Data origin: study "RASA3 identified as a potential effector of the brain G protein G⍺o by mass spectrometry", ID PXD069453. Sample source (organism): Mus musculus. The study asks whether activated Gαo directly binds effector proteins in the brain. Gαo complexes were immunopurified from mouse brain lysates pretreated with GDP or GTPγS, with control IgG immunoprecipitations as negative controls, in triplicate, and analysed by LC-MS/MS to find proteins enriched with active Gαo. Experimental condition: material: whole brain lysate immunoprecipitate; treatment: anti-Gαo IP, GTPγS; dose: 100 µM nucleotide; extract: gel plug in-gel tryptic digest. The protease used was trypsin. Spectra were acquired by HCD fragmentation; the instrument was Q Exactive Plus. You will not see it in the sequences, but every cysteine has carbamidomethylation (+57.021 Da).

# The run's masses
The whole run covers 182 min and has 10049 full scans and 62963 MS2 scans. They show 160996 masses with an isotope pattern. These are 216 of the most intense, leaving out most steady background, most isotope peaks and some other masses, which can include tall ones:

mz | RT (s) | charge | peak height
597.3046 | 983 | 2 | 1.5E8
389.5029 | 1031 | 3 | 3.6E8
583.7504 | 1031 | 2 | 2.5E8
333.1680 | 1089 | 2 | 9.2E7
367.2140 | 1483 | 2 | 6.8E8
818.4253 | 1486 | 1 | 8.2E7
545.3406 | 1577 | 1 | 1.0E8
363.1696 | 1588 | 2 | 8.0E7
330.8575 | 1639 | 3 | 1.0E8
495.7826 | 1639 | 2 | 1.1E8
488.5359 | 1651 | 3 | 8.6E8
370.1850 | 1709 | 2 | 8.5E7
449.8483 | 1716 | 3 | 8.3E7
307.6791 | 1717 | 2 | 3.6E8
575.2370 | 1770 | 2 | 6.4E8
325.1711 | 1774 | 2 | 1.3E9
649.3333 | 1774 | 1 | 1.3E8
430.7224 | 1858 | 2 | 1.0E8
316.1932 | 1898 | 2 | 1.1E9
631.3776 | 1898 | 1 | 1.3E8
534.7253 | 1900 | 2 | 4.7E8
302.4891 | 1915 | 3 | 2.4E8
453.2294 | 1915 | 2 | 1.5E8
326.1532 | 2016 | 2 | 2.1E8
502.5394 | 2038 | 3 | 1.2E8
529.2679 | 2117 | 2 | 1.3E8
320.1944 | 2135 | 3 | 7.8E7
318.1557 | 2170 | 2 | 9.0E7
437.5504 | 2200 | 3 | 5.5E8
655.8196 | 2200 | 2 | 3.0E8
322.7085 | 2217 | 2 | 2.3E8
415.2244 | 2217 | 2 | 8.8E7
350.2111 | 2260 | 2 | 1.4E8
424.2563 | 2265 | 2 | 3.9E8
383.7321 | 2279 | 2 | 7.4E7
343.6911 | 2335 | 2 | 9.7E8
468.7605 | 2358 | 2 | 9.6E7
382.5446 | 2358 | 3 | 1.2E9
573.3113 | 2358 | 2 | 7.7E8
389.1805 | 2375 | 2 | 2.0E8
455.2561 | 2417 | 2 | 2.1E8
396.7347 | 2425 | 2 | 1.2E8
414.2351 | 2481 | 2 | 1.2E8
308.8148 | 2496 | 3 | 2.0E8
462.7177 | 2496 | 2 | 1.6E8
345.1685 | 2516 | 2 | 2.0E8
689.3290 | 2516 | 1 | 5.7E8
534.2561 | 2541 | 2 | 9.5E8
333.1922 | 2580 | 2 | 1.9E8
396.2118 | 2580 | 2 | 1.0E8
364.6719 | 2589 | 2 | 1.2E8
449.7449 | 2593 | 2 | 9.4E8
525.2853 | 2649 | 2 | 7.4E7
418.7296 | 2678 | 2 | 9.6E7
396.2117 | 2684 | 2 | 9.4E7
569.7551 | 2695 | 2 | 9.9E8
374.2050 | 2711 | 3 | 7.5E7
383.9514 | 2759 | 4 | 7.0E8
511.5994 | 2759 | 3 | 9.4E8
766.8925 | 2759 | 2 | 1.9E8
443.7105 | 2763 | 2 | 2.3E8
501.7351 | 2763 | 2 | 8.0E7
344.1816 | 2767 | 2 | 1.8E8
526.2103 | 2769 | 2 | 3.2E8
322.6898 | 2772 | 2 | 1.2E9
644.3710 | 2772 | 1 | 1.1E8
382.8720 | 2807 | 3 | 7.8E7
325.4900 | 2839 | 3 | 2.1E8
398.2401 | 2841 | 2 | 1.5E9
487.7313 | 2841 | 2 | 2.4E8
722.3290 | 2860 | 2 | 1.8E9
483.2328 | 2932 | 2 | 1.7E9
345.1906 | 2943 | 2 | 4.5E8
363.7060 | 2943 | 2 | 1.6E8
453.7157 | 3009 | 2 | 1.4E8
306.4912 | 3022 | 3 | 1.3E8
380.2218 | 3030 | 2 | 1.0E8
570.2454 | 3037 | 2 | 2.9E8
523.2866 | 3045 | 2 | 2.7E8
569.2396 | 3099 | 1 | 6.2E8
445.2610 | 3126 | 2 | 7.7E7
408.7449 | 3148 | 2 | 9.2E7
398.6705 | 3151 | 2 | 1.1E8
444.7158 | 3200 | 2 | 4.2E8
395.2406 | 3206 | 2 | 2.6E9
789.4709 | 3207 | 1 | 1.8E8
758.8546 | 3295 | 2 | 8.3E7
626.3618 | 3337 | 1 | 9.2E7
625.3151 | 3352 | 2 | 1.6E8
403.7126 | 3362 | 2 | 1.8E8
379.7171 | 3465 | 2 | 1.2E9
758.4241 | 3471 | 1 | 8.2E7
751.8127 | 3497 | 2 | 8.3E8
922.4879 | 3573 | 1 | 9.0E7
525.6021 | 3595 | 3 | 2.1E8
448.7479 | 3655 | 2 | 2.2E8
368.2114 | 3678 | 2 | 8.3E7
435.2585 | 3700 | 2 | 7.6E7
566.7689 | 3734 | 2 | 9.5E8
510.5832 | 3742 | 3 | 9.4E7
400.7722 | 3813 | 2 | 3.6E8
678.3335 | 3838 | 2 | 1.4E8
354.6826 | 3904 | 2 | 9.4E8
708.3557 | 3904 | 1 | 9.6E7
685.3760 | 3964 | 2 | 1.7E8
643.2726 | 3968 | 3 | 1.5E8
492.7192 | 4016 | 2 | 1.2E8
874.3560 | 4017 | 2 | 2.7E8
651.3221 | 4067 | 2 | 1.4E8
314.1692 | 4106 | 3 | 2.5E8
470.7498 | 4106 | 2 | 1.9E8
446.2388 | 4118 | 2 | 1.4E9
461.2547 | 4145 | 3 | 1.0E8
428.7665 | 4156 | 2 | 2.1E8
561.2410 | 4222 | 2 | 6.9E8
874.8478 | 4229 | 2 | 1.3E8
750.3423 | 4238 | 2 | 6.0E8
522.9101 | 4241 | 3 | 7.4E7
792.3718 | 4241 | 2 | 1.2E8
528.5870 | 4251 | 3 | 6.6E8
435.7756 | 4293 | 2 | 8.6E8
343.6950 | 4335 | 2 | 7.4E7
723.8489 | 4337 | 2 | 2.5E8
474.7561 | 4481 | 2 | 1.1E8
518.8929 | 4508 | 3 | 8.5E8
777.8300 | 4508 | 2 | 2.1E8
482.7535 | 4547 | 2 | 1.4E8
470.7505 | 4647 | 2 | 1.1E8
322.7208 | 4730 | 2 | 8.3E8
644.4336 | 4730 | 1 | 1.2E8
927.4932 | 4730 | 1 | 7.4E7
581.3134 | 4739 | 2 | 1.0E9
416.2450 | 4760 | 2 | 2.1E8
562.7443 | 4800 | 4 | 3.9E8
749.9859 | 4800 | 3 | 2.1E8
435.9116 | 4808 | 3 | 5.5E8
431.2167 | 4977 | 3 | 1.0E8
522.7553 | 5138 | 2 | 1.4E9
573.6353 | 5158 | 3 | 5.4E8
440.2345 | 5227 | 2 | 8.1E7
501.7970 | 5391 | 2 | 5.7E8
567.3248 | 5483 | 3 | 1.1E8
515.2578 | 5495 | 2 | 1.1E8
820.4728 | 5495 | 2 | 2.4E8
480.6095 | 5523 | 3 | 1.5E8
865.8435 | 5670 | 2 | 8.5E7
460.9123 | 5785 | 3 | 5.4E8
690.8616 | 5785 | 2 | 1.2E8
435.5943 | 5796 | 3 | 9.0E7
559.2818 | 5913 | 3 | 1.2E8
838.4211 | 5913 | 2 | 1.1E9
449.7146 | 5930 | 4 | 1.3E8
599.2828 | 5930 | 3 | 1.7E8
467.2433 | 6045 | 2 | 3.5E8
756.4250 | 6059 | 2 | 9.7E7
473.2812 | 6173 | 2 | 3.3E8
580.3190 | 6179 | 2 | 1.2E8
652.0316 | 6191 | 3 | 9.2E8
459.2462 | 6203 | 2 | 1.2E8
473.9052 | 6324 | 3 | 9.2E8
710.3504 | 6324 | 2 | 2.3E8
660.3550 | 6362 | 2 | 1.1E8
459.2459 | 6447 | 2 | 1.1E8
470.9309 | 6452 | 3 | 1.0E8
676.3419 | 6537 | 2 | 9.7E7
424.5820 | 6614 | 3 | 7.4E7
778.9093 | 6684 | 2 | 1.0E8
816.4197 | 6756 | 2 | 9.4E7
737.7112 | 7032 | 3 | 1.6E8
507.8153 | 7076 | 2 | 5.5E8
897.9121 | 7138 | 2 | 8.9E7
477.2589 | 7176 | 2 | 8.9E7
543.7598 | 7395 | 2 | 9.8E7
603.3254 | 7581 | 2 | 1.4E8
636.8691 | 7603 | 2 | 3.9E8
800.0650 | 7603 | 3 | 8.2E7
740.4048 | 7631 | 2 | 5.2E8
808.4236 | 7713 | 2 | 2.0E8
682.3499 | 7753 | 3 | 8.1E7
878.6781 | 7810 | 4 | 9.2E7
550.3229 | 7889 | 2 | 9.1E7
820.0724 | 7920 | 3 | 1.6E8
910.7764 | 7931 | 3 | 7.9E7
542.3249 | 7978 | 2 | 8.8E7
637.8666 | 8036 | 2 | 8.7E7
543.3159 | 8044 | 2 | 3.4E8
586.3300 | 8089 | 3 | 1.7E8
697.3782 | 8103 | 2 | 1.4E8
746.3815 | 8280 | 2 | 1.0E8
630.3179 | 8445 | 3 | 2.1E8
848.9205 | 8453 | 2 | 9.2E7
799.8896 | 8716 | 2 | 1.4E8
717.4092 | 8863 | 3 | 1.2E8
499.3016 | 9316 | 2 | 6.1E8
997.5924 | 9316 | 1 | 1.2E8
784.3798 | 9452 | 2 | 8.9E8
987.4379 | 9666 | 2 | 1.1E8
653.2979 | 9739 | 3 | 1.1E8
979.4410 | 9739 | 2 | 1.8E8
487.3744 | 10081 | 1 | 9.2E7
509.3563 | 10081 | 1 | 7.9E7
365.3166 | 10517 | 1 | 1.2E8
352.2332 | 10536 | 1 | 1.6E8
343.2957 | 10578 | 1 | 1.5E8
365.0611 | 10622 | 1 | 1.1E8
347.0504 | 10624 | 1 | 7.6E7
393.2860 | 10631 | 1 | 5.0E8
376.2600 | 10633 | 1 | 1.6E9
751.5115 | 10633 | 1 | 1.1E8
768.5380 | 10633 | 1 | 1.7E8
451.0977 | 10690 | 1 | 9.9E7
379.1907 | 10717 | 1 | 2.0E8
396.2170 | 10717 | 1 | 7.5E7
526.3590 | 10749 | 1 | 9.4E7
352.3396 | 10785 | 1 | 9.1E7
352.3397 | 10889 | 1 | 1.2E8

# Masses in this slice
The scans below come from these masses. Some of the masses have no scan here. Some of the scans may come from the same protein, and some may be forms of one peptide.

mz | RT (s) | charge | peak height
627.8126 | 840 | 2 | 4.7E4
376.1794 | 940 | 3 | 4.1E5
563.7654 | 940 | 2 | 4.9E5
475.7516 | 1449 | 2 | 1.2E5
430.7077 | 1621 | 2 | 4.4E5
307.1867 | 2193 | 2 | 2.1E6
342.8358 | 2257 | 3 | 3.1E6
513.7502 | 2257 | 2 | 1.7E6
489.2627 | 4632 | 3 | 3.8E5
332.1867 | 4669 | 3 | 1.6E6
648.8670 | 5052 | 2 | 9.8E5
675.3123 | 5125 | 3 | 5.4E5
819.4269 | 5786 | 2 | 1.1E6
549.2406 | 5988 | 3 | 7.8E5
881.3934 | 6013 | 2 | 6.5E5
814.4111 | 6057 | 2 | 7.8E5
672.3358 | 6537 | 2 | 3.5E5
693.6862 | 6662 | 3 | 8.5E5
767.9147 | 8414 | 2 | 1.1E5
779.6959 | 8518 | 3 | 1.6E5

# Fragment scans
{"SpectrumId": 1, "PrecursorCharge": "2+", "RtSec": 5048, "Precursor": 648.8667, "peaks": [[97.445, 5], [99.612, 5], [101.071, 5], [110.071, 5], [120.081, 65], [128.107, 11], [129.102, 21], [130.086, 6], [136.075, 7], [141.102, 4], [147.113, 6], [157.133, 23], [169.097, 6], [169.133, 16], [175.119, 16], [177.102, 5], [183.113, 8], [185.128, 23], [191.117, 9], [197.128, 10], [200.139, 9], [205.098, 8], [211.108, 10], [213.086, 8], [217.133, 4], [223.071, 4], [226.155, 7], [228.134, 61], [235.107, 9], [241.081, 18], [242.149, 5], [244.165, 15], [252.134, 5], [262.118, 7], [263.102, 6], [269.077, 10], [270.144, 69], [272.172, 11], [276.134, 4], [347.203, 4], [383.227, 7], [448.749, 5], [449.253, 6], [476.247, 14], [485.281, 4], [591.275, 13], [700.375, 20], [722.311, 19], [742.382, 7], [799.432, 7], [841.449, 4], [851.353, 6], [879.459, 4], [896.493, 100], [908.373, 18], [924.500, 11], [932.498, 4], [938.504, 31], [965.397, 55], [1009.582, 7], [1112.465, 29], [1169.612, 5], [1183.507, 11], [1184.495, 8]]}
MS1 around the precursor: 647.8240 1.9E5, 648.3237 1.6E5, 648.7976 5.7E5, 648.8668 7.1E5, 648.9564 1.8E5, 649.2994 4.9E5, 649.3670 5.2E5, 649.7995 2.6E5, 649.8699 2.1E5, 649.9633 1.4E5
Explained peaks: none
Plausible peptides: not identified

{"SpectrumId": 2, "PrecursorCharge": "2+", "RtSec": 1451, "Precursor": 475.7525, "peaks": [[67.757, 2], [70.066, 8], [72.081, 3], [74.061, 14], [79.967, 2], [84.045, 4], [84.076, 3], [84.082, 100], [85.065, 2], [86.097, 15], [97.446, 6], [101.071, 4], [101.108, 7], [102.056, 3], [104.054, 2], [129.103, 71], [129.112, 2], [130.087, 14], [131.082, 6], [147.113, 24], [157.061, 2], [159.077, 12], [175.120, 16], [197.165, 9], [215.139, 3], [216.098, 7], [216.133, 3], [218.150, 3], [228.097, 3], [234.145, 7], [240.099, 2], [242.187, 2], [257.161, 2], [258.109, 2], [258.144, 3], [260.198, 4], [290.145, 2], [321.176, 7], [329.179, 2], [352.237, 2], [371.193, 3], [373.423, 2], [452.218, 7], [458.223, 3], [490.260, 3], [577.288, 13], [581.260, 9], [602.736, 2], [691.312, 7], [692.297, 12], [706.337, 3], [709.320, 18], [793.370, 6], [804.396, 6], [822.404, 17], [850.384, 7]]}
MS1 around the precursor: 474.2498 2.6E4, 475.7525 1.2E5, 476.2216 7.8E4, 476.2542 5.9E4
Explained peaks: 84.045: E-H2O immonium; 84.082: K-NH3 immonium; 86.097: L/I immonium; 101.071: Q immonium; 101.108: a1; 102.056: E immonium; 104.054: M immonium; 129.103: y1-H2O; 130.087: y1-NH3; 147.113: y1; 216.133: y2-H2O; 234.145: y2; 242.187: b2; 321.176: y3; 352.237: b3-H2O; 371.193: int. LQE; 452.218: y4; 581.260: y5; 691.312: y6-H2O; 692.297: y6-NH3; 709.320: y6; 804.396: b7; 822.404: y7
Plausible peptides:
1. KLQEMSSK (99%)

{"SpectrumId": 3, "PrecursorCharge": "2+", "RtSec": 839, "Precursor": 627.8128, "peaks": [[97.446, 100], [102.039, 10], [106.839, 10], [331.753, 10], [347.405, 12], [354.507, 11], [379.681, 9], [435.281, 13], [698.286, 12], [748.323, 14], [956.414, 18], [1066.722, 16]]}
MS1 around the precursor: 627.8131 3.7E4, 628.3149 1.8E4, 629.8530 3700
Explained peaks: 748.323: y7; 956.414: y9
Plausible peptides:
1. KAVAHGDGDTQR (60%)
2. another sequence or form (40%)

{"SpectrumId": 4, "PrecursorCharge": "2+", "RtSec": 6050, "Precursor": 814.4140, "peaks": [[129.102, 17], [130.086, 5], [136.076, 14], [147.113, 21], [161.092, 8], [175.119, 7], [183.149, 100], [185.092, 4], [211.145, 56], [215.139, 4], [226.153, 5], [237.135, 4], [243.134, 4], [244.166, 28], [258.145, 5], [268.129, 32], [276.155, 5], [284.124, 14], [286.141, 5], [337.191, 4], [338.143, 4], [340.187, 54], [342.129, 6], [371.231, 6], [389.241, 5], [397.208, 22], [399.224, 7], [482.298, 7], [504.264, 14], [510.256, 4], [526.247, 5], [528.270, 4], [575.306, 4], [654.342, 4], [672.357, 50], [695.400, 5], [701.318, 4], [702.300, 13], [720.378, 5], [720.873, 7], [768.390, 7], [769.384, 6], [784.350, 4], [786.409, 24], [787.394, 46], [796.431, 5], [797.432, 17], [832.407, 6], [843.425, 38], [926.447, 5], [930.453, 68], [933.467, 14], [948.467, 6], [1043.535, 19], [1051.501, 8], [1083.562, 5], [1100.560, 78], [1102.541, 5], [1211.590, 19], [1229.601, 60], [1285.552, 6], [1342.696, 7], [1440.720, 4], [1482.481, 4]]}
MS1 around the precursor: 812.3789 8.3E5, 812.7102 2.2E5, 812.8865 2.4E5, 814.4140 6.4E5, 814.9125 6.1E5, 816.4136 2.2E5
Explained peaks: 129.102: y1-H2O; 130.086: y1-NH3; 147.113: y1; 161.092: a2; 183.149: int. PI-CO; 185.092: int. SP; 211.145: int. PI; 215.139: int. IE-CO; 243.134: int. IE; 258.145: a3; 268.129: b3-H2O; 276.155: y2; 284.124: int. PAD; 286.141: b3; 340.187: int. PIE; 371.231: y3-H2O; 389.241: y3; 397.208: int. PIEG; 399.224: b4; 504.264: y4; 510.256: b5-H2O; 528.270: b5; 575.306: y5; 654.342: y6-H2O; 672.357: y6; 720.378: y14 2+; 768.390: y7-H2O; 769.384: y7-NH3; 786.409: y7; 843.425: y8; 930.453: y9; 1043.535: y10; 1100.560: y11; 1211.590: y12-H2O; 1229.601: y12; 1342.696: y13
Plausible peptides:
1. TSPIEGLSGNPADLEK (99%)

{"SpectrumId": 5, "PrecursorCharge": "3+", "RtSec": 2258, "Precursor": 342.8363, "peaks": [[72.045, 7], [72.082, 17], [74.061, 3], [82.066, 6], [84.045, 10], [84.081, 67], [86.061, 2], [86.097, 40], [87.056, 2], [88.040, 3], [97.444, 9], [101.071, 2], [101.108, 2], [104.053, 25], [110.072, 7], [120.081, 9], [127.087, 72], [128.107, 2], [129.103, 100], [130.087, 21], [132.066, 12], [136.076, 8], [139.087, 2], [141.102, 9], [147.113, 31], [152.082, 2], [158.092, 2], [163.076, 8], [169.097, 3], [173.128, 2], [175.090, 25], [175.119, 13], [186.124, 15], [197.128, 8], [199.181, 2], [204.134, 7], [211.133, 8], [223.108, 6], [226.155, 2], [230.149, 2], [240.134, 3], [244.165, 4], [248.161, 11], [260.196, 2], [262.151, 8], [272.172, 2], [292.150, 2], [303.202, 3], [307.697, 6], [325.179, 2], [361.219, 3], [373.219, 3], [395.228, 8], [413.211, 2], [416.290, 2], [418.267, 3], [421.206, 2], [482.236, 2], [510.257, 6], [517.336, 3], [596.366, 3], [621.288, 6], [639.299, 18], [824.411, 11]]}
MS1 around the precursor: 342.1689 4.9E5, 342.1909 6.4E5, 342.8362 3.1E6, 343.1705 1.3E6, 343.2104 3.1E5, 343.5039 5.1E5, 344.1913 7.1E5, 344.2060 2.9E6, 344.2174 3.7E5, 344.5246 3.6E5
Explained peaks: 74.061: y1 2+; 84.045: E-H2O immonium; 84.081: K-NH3 immonium; 88.040: D immonium; 101.108: K immonium; 104.053: M immonium; 120.081: F immonium; 129.103: y1-H2O; 130.087: y1-NH3; 147.113: y1; 175.090: a2; 230.149: y2-H2O; 248.161: y2; 395.228: y3; 510.257: y4; 621.288: y5-H2O; 639.299: y5; 824.411: y7
Plausible peptides:
1. AMGKEDFTK (99%)

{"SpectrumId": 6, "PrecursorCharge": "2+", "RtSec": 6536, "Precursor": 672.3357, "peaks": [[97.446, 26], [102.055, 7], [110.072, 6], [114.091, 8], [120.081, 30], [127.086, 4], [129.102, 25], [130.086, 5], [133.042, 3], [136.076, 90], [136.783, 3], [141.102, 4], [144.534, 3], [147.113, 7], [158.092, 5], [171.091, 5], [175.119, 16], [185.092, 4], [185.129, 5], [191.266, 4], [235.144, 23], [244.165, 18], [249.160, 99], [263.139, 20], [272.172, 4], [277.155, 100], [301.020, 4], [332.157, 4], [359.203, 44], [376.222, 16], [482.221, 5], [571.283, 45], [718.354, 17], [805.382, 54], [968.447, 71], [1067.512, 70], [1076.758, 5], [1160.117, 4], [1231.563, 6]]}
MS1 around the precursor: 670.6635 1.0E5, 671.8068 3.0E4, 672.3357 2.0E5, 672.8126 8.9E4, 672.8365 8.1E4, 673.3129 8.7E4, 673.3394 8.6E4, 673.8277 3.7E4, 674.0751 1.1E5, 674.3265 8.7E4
Explained peaks: 120.081: F immonium; 136.076: Y immonium; 158.092: y1-NH3; 175.119: y1; 185.092: int. SP; 235.144: int. YV-CO; 249.160: a2; 263.139: int. YV; 272.172: y2; 277.155: b2; 332.157: int. SFP; 359.203: y3; 376.222: b3; 571.283: y5; 718.354: y6; 805.382: y7; 968.447: y8; 1067.512: y9
Plausible peptides:
1. IYVYSFPDSPR (99%)

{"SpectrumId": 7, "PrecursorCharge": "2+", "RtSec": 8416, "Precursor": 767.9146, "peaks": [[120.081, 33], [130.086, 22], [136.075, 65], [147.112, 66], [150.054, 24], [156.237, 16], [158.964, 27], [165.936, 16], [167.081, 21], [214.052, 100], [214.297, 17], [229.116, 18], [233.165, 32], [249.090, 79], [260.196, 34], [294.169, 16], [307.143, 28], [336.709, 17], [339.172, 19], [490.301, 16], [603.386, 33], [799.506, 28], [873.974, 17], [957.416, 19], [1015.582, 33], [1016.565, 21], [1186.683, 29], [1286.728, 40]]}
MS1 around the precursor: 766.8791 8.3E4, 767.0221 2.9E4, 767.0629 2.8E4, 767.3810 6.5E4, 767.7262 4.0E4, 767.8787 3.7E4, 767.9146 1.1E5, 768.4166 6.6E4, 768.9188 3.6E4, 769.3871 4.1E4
Explained peaks: 130.086: y1-NH3; 147.112: y1; 249.090: b2; 260.196: y2; 490.301: y4; 603.386: y5; 799.506: y7; 1015.582: y9; 1286.728: y12
Plausible peptides:
1. TM[Oxidation]TGLDTPVLMVIK (99%)

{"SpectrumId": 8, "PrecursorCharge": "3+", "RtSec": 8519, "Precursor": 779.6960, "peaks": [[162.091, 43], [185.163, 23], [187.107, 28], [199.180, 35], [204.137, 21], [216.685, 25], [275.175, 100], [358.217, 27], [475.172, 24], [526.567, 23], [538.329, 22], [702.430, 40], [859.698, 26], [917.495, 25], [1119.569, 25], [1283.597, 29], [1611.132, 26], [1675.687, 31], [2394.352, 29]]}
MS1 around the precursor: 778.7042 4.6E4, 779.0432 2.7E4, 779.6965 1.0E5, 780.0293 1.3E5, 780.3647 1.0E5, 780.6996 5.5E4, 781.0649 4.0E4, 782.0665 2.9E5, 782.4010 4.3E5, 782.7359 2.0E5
Explained peaks: none
Plausible peptides: no peptide assigned

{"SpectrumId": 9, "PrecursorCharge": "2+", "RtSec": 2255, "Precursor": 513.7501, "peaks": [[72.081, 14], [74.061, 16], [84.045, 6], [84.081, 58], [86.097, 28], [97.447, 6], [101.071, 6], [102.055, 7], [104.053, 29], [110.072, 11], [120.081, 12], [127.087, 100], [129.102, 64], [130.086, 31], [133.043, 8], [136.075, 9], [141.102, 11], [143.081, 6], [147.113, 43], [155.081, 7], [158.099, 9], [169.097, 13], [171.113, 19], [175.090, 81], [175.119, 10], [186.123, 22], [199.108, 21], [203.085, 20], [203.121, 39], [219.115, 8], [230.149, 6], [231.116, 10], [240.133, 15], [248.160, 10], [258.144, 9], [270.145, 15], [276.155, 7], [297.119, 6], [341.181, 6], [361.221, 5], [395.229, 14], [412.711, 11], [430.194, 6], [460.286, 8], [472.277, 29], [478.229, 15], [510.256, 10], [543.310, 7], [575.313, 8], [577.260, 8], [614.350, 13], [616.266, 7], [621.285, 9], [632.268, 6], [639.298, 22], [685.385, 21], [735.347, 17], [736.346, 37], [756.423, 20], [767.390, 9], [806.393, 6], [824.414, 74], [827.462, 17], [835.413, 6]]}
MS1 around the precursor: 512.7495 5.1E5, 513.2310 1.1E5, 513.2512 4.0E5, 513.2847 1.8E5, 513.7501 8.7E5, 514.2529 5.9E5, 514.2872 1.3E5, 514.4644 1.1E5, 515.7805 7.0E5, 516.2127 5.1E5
Same neutral mass as scan 5, at another charge and at about the same time. The peaks in common include that scan's y1, y2, y3, y4, y5 and y7.
Explained peaks: 74.061: T immonium; 84.045: E-H2O immonium; 84.081: K-NH3 immonium; 102.055: E immonium; 104.053: M immonium; 120.081: F immonium; 129.102: y1-H2O; 130.086: y1-NH3; 147.113: y1; 175.090: a2; 203.085: b2; 230.149: y2-H2O; 248.160: y2; 395.229: y3; 412.711: y7 2+; 430.194: int. GKED; 478.229: y8 2+; 510.256: y4; 621.285: y5-H2O; 632.268: b6; 639.298: y5; 767.390: y6; 824.414: y7
Plausible peptides:
1. AMGKEDFTK (99%)

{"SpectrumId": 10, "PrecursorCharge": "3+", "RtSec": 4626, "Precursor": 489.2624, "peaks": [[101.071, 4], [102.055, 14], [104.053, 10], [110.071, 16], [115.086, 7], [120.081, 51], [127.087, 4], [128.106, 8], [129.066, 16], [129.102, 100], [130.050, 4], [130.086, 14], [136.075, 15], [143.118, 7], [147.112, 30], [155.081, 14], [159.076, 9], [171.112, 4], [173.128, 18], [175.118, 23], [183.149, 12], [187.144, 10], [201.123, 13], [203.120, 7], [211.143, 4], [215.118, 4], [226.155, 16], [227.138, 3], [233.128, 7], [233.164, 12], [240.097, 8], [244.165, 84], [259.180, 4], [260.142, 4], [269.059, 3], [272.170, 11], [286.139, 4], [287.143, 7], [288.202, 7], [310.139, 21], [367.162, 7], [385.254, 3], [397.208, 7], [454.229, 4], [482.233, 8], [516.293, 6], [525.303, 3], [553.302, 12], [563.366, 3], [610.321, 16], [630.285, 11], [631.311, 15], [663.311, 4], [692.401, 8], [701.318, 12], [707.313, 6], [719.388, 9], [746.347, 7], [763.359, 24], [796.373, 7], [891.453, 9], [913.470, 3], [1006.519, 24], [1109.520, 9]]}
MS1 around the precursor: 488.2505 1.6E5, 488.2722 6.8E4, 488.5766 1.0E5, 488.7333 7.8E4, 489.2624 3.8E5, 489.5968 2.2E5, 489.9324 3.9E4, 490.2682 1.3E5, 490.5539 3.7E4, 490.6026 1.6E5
Explained peaks: 102.055: E immonium; 104.053: M immonium; 129.102: y1-H2O; 130.086: y1-NH3; 147.112: y1; 173.128: a2; 201.123: b2; 226.155: y2-H2O; 227.138: y2-NH3; 244.165: y2; 310.139: int. PPD; 367.162: int. GPPD; 397.208: int. PLGE; 454.229: int. PLGEG; 553.302: y5; 610.321: y6; 796.373: y8; 891.453: y9-H2O; 913.470: b9; 1006.519: y10
Plausible peptides:
1. LSMKPLGEGPPDPK (99%)

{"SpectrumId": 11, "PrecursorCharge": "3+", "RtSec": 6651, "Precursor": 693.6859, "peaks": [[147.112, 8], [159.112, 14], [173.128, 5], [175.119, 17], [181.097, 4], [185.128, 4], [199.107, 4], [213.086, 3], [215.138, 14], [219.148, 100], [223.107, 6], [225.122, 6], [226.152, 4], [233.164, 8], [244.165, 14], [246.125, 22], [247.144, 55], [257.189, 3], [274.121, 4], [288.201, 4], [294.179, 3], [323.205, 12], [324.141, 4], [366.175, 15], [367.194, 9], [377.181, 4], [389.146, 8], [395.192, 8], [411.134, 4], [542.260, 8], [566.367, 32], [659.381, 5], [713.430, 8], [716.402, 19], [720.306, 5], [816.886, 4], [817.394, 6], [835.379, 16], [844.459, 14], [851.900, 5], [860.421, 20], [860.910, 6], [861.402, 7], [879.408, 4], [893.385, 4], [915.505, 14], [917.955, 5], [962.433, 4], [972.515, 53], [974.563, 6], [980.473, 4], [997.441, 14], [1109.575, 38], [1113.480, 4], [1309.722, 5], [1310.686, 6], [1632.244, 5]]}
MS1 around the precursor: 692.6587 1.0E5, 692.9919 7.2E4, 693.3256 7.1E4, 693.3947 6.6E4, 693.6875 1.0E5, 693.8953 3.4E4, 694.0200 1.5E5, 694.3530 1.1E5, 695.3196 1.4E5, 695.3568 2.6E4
Explained peaks: 175.119: y1; 185.128: int. LA; 219.148: a2; 247.144: b2; 411.134: int. SYC; 659.381: y7; 716.402: y8; 816.886: y16 2+; 817.394: y16 2+ 13C; 844.459: y9; 851.900: y17-NH3 2+; 860.421: y17 2+; 915.505: y10; 972.515: y11; 1109.575: y12
Plausible peptides:
1. VFLSYCSLHGAQGGGLASVR (99%)

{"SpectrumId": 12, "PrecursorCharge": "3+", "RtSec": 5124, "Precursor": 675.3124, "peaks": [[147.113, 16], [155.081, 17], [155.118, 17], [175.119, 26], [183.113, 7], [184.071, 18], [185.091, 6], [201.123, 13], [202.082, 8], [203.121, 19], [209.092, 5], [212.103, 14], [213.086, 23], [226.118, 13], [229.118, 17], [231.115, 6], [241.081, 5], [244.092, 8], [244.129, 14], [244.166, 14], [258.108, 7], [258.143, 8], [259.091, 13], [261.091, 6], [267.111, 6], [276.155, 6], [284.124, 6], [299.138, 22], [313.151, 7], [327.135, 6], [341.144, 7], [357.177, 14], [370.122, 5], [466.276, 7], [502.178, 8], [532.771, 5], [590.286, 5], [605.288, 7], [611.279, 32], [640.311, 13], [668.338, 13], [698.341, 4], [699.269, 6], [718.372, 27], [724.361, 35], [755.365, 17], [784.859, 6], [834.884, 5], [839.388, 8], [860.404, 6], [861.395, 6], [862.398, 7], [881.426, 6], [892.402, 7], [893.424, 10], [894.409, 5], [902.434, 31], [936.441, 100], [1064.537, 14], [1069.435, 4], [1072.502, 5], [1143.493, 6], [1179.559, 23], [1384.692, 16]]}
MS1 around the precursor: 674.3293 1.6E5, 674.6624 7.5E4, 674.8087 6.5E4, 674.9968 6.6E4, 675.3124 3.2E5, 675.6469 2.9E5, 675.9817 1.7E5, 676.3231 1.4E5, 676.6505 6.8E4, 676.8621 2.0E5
Explained peaks: 175.119: y1; 201.123: a2; 229.118: b2; 258.143: int. IGS; 357.177: b3; 502.178: int. DQEE; 532.771: y9 2+; 590.286: y10 2+; 611.279: y5; 724.361: y6; 839.388: y7; 936.441: y8; 1064.537: y9; 1179.559: y10
Plausible peptides:
1. LDQEEMVDKPDIGSYER (99%)

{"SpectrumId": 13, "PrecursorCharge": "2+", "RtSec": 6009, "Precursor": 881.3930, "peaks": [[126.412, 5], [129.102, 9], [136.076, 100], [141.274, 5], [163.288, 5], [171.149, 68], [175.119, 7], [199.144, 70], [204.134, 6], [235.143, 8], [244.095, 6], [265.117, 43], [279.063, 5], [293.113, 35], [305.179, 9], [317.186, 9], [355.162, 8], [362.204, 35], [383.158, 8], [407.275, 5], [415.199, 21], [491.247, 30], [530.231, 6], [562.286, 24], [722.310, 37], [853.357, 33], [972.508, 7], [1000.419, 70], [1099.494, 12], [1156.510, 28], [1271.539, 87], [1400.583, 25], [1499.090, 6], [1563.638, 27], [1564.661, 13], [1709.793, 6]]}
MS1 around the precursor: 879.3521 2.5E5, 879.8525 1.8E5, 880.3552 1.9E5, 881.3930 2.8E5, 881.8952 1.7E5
Explained peaks: 129.102: y1-H2O; 136.076: Y immonium; 171.149: a2; 199.144: b2; 204.134: y2; 265.117: int. YE-CO; 293.113: int. YE; 305.179: y3; 362.204: b3; 491.247: b4; 562.286: y6; 722.310: y7; 853.357: y8; 1000.419: y9; 1099.494: y10; 1156.510: y11; 1271.539: b11; 1400.583: b12; 1563.638: y14
Plausible peptides:
1. VVYEN[Deamidated]GVFMCAEGTGK (99%)

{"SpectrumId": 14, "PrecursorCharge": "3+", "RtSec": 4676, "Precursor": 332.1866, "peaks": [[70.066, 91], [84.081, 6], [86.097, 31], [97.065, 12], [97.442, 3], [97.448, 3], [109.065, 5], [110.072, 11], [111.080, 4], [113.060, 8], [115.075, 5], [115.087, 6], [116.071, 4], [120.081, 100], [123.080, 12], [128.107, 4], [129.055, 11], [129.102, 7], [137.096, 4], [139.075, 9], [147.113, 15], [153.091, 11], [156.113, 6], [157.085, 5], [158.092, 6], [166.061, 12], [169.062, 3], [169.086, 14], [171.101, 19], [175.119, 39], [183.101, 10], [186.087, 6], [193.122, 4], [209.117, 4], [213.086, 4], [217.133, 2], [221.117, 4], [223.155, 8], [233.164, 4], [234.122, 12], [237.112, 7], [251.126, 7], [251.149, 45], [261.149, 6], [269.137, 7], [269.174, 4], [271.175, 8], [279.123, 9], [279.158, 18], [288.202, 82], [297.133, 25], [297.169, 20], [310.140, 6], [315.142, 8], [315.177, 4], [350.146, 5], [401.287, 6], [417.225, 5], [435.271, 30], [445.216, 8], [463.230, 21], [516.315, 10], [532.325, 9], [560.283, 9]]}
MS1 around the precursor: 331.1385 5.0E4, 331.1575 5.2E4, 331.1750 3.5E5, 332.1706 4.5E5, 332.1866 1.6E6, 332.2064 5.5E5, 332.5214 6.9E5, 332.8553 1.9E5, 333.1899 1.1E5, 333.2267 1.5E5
Explained peaks: 70.066: P immonium; 86.097: L/I immonium; 110.072: H immonium; 120.081: F immonium; 158.092: y1-NH3; 175.119: y1; 213.086: int. PD; 223.155: a2; 251.149: b2; 271.175: y2-NH3; 288.202: y2; 310.140: int. PDP; 315.177: y5-H2O 2+; 350.146: int. HPD; 435.271: y3; 445.216: b4-H2O; 463.230: b4; 532.325: y4; 560.283: b5
Plausible peptides:
1. LHPDPFLR (99%)

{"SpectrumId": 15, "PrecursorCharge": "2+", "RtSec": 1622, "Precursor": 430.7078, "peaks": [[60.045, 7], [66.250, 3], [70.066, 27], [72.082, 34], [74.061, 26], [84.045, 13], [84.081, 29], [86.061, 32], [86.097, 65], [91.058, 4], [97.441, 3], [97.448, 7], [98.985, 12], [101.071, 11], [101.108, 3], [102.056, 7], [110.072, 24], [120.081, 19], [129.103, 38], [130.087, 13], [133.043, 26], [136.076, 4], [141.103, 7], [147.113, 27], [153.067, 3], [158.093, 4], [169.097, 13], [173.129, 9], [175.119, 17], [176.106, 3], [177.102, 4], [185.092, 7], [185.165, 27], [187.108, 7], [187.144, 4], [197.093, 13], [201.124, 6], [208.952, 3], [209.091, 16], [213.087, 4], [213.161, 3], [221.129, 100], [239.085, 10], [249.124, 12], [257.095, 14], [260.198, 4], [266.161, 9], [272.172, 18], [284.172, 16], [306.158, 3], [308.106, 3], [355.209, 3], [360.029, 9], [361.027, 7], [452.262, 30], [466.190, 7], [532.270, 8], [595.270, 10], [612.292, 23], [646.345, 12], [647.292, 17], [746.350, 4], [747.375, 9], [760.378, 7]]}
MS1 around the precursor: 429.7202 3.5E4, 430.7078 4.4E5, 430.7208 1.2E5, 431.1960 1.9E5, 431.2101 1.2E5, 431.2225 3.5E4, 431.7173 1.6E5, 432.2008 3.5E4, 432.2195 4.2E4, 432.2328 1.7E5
Explained peaks: 70.066: P immonium; 74.061: a1; 84.081: K-NH3 immonium; 101.108: K immonium; 110.072: H immonium; 120.081: F immonium; 129.103: y1-H2O; 130.087: y1-NH3; 133.043: C(cam) immonium; 147.113: y1; 221.129: a2; 249.124: b2; 266.161: y2-H2O; 284.172: y2; 306.158: int. PAH; 355.209: y3; 452.262: y4; 466.190: int. CPAH; 595.270: y5-NH3; 612.292: y5
Plausible peptides:
1. TFCPAHK (99%)

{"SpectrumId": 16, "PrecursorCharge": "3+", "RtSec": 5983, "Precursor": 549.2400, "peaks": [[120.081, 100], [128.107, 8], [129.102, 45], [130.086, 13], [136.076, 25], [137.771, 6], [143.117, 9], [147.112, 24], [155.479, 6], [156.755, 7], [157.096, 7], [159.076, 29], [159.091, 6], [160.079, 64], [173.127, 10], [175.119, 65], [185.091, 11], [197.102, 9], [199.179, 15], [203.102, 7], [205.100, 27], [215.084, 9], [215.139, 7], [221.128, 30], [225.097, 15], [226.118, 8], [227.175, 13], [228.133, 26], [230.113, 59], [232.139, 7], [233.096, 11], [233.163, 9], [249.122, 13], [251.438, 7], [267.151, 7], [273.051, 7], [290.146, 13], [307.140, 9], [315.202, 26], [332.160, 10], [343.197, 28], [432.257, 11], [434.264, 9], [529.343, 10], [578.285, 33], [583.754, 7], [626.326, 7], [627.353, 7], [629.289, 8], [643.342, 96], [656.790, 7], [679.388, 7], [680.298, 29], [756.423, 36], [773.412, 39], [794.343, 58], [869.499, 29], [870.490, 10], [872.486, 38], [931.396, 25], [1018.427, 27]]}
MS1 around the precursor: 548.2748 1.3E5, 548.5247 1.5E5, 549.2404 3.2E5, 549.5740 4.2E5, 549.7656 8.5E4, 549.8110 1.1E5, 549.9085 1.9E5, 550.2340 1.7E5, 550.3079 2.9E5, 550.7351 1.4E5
Explained peaks: 120.081: F immonium; 175.119: y1; 205.100: a2; 215.084: b2-H2O; 233.096: b2; 290.146: y2; 656.790: y10 2+; 680.298: y5; 794.343: y6; 931.396: y7; 1018.427: y8
Plausible peptides:
1. MTTFFSHNFNEDR (99%)

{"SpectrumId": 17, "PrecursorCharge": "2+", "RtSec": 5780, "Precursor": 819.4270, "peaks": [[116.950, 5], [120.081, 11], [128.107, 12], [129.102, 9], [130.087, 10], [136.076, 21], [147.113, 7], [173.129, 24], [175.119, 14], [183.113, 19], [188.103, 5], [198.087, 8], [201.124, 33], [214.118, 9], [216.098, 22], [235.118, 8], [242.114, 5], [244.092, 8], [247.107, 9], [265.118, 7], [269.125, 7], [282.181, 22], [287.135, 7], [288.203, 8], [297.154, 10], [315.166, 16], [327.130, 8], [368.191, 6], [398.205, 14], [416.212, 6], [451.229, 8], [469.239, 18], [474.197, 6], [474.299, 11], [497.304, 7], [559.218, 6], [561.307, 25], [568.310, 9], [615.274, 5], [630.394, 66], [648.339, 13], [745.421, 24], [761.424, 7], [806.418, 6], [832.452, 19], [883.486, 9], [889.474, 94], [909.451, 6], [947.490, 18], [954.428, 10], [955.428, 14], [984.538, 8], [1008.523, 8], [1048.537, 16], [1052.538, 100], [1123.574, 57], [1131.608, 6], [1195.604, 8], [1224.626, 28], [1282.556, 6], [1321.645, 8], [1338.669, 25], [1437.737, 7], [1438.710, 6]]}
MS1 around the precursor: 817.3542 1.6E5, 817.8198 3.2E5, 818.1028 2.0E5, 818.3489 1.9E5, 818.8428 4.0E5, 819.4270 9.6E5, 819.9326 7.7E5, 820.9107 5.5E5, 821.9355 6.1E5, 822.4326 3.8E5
Explained peaks: 136.076: Y immonium; 173.129: a2; 175.119: y1; 183.113: b2-H2O; 188.103: int. NT-CO; 198.087: int. NT-H2O; 201.124: b2; 214.118: int. VN; 216.098: int. NT; 269.125: int. NTA-H2O; 282.181: b3-H2O; 287.135: int. NTA; 288.203: y2; 297.154: int. TVN-H2O; 315.166: int. TVN; 416.212: int. TVNT; 474.299: y4; 568.310: b6-H2O; 630.394: y6; 745.421: y7; 832.452: y8; 889.474: y9; 1052.538: y10; 1123.574: y11; 1224.626: y12; 1321.645: y13-NH3; 1338.669: y13; 1437.737: y14
Plausible peptides:
1. VTVNTAYGSN[Deamidated]GVSVLR (99%)

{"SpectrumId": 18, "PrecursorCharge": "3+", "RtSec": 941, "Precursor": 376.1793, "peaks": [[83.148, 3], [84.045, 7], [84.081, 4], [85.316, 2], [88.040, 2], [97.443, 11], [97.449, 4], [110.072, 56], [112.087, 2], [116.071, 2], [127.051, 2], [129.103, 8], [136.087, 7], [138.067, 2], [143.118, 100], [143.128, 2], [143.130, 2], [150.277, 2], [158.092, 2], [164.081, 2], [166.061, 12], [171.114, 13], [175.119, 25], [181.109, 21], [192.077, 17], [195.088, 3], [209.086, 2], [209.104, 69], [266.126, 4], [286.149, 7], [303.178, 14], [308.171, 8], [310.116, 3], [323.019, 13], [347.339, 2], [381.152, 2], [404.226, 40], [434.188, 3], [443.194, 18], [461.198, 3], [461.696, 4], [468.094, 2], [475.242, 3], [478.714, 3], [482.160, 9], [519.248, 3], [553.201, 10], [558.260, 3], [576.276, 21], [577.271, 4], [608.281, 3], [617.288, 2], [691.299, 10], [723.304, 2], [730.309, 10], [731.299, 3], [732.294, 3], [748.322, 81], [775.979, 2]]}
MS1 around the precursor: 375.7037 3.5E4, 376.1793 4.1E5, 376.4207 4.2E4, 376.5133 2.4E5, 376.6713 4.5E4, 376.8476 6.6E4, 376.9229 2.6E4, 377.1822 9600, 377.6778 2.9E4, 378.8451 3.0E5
Explained peaks: 84.045: Q-NH3 immonium; 88.040: D immonium; 110.072: H immonium; 112.087: R-NH3 immonium; 143.118: a2; 158.092: y1-NH3; 171.114: b2; 175.119: y1; 181.109: int. AH-CO; 195.088: int. HG; 209.104: int. AH; 266.126: int. AHG; 286.149: y2-NH3; 303.178: y2; 308.171: int. VAH; 310.116: int. HGD; 381.152: int. AHGD; 404.226: y3; 434.188: y8-H2O 2+; 443.194: y8 2+; 478.714: y9 2+; 519.248: y4; 558.260: y5-H2O; 576.276: y5; 608.281: b7; 691.299: y6; 723.304: b8; 730.309: y7-H2O; 731.299: y7-NH3; 748.322: y7
Plausible peptides:
1. AVAHGDGDTQR (99%)

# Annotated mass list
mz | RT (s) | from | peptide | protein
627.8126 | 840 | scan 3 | KAVAHGDGDTQR (uncertain) | Fasn, if the peptide is right
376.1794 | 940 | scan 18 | AVAHGDGDTQR | Fasn
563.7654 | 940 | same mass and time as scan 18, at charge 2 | AVAHGDGDTQR | Fasn
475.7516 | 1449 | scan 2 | KLQEMSSK | Fasn
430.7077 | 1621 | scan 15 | TFCPAHK | Fasn
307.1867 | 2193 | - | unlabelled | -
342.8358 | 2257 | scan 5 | AMGKEDFTK | Dpysl5
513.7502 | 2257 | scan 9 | AMGKEDFTK | Dpysl5
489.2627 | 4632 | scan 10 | LSMKPLGEGPPDPK | Arfgef2
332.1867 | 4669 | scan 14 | LHPDPFLR | Dmxl2
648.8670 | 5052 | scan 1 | unlabelled | -
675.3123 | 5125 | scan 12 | LDQEEMVDKPDIGSYER | Dmxl2
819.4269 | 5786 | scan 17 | VTVNTAYGSN[Deamidated]GVSVLR | Nptn
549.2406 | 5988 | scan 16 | MTTFFSHNFNEDR | Dmxl2
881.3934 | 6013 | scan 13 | VVYEN[Deamidated]GVFMCAEGTGK | Dpysl5
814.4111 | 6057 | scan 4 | TSPIEGLSGNPADLEK | Atp2b4
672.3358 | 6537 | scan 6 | IYVYSFPDSPR | Wdr45
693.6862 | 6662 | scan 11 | VFLSYCSLHGAQGGGLASVR | Dmxl2
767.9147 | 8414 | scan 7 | TM[Oxidation]TGLDTPVLMVIK | Oxr1
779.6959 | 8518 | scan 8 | unlabelled | -

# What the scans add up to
- Scans 2, 15 and 18: 3 peptides of Fatty acid synthase (Fasn, P19096). These scans cover residues 1872-1878, 2109-2119 and 2180-2187 of its 2504 residues. Scan 3 may belong here too.
- Scans 5, 9 and 13: 2 peptides of Dihydropyrimidinase-related protein 5 (Dpysl5, Q9EQF6). These scans cover residues 335-343 and 445-460 of its 564 residues.
- Scans 11, 12, 14 and 16: 4 peptides of DmX-like protein 2 (Dmxl2, Q8BPN8). These scans cover residues 1690-1702, 1790-1797, 2105-2121 and 2152-2171 of its 3032 residues.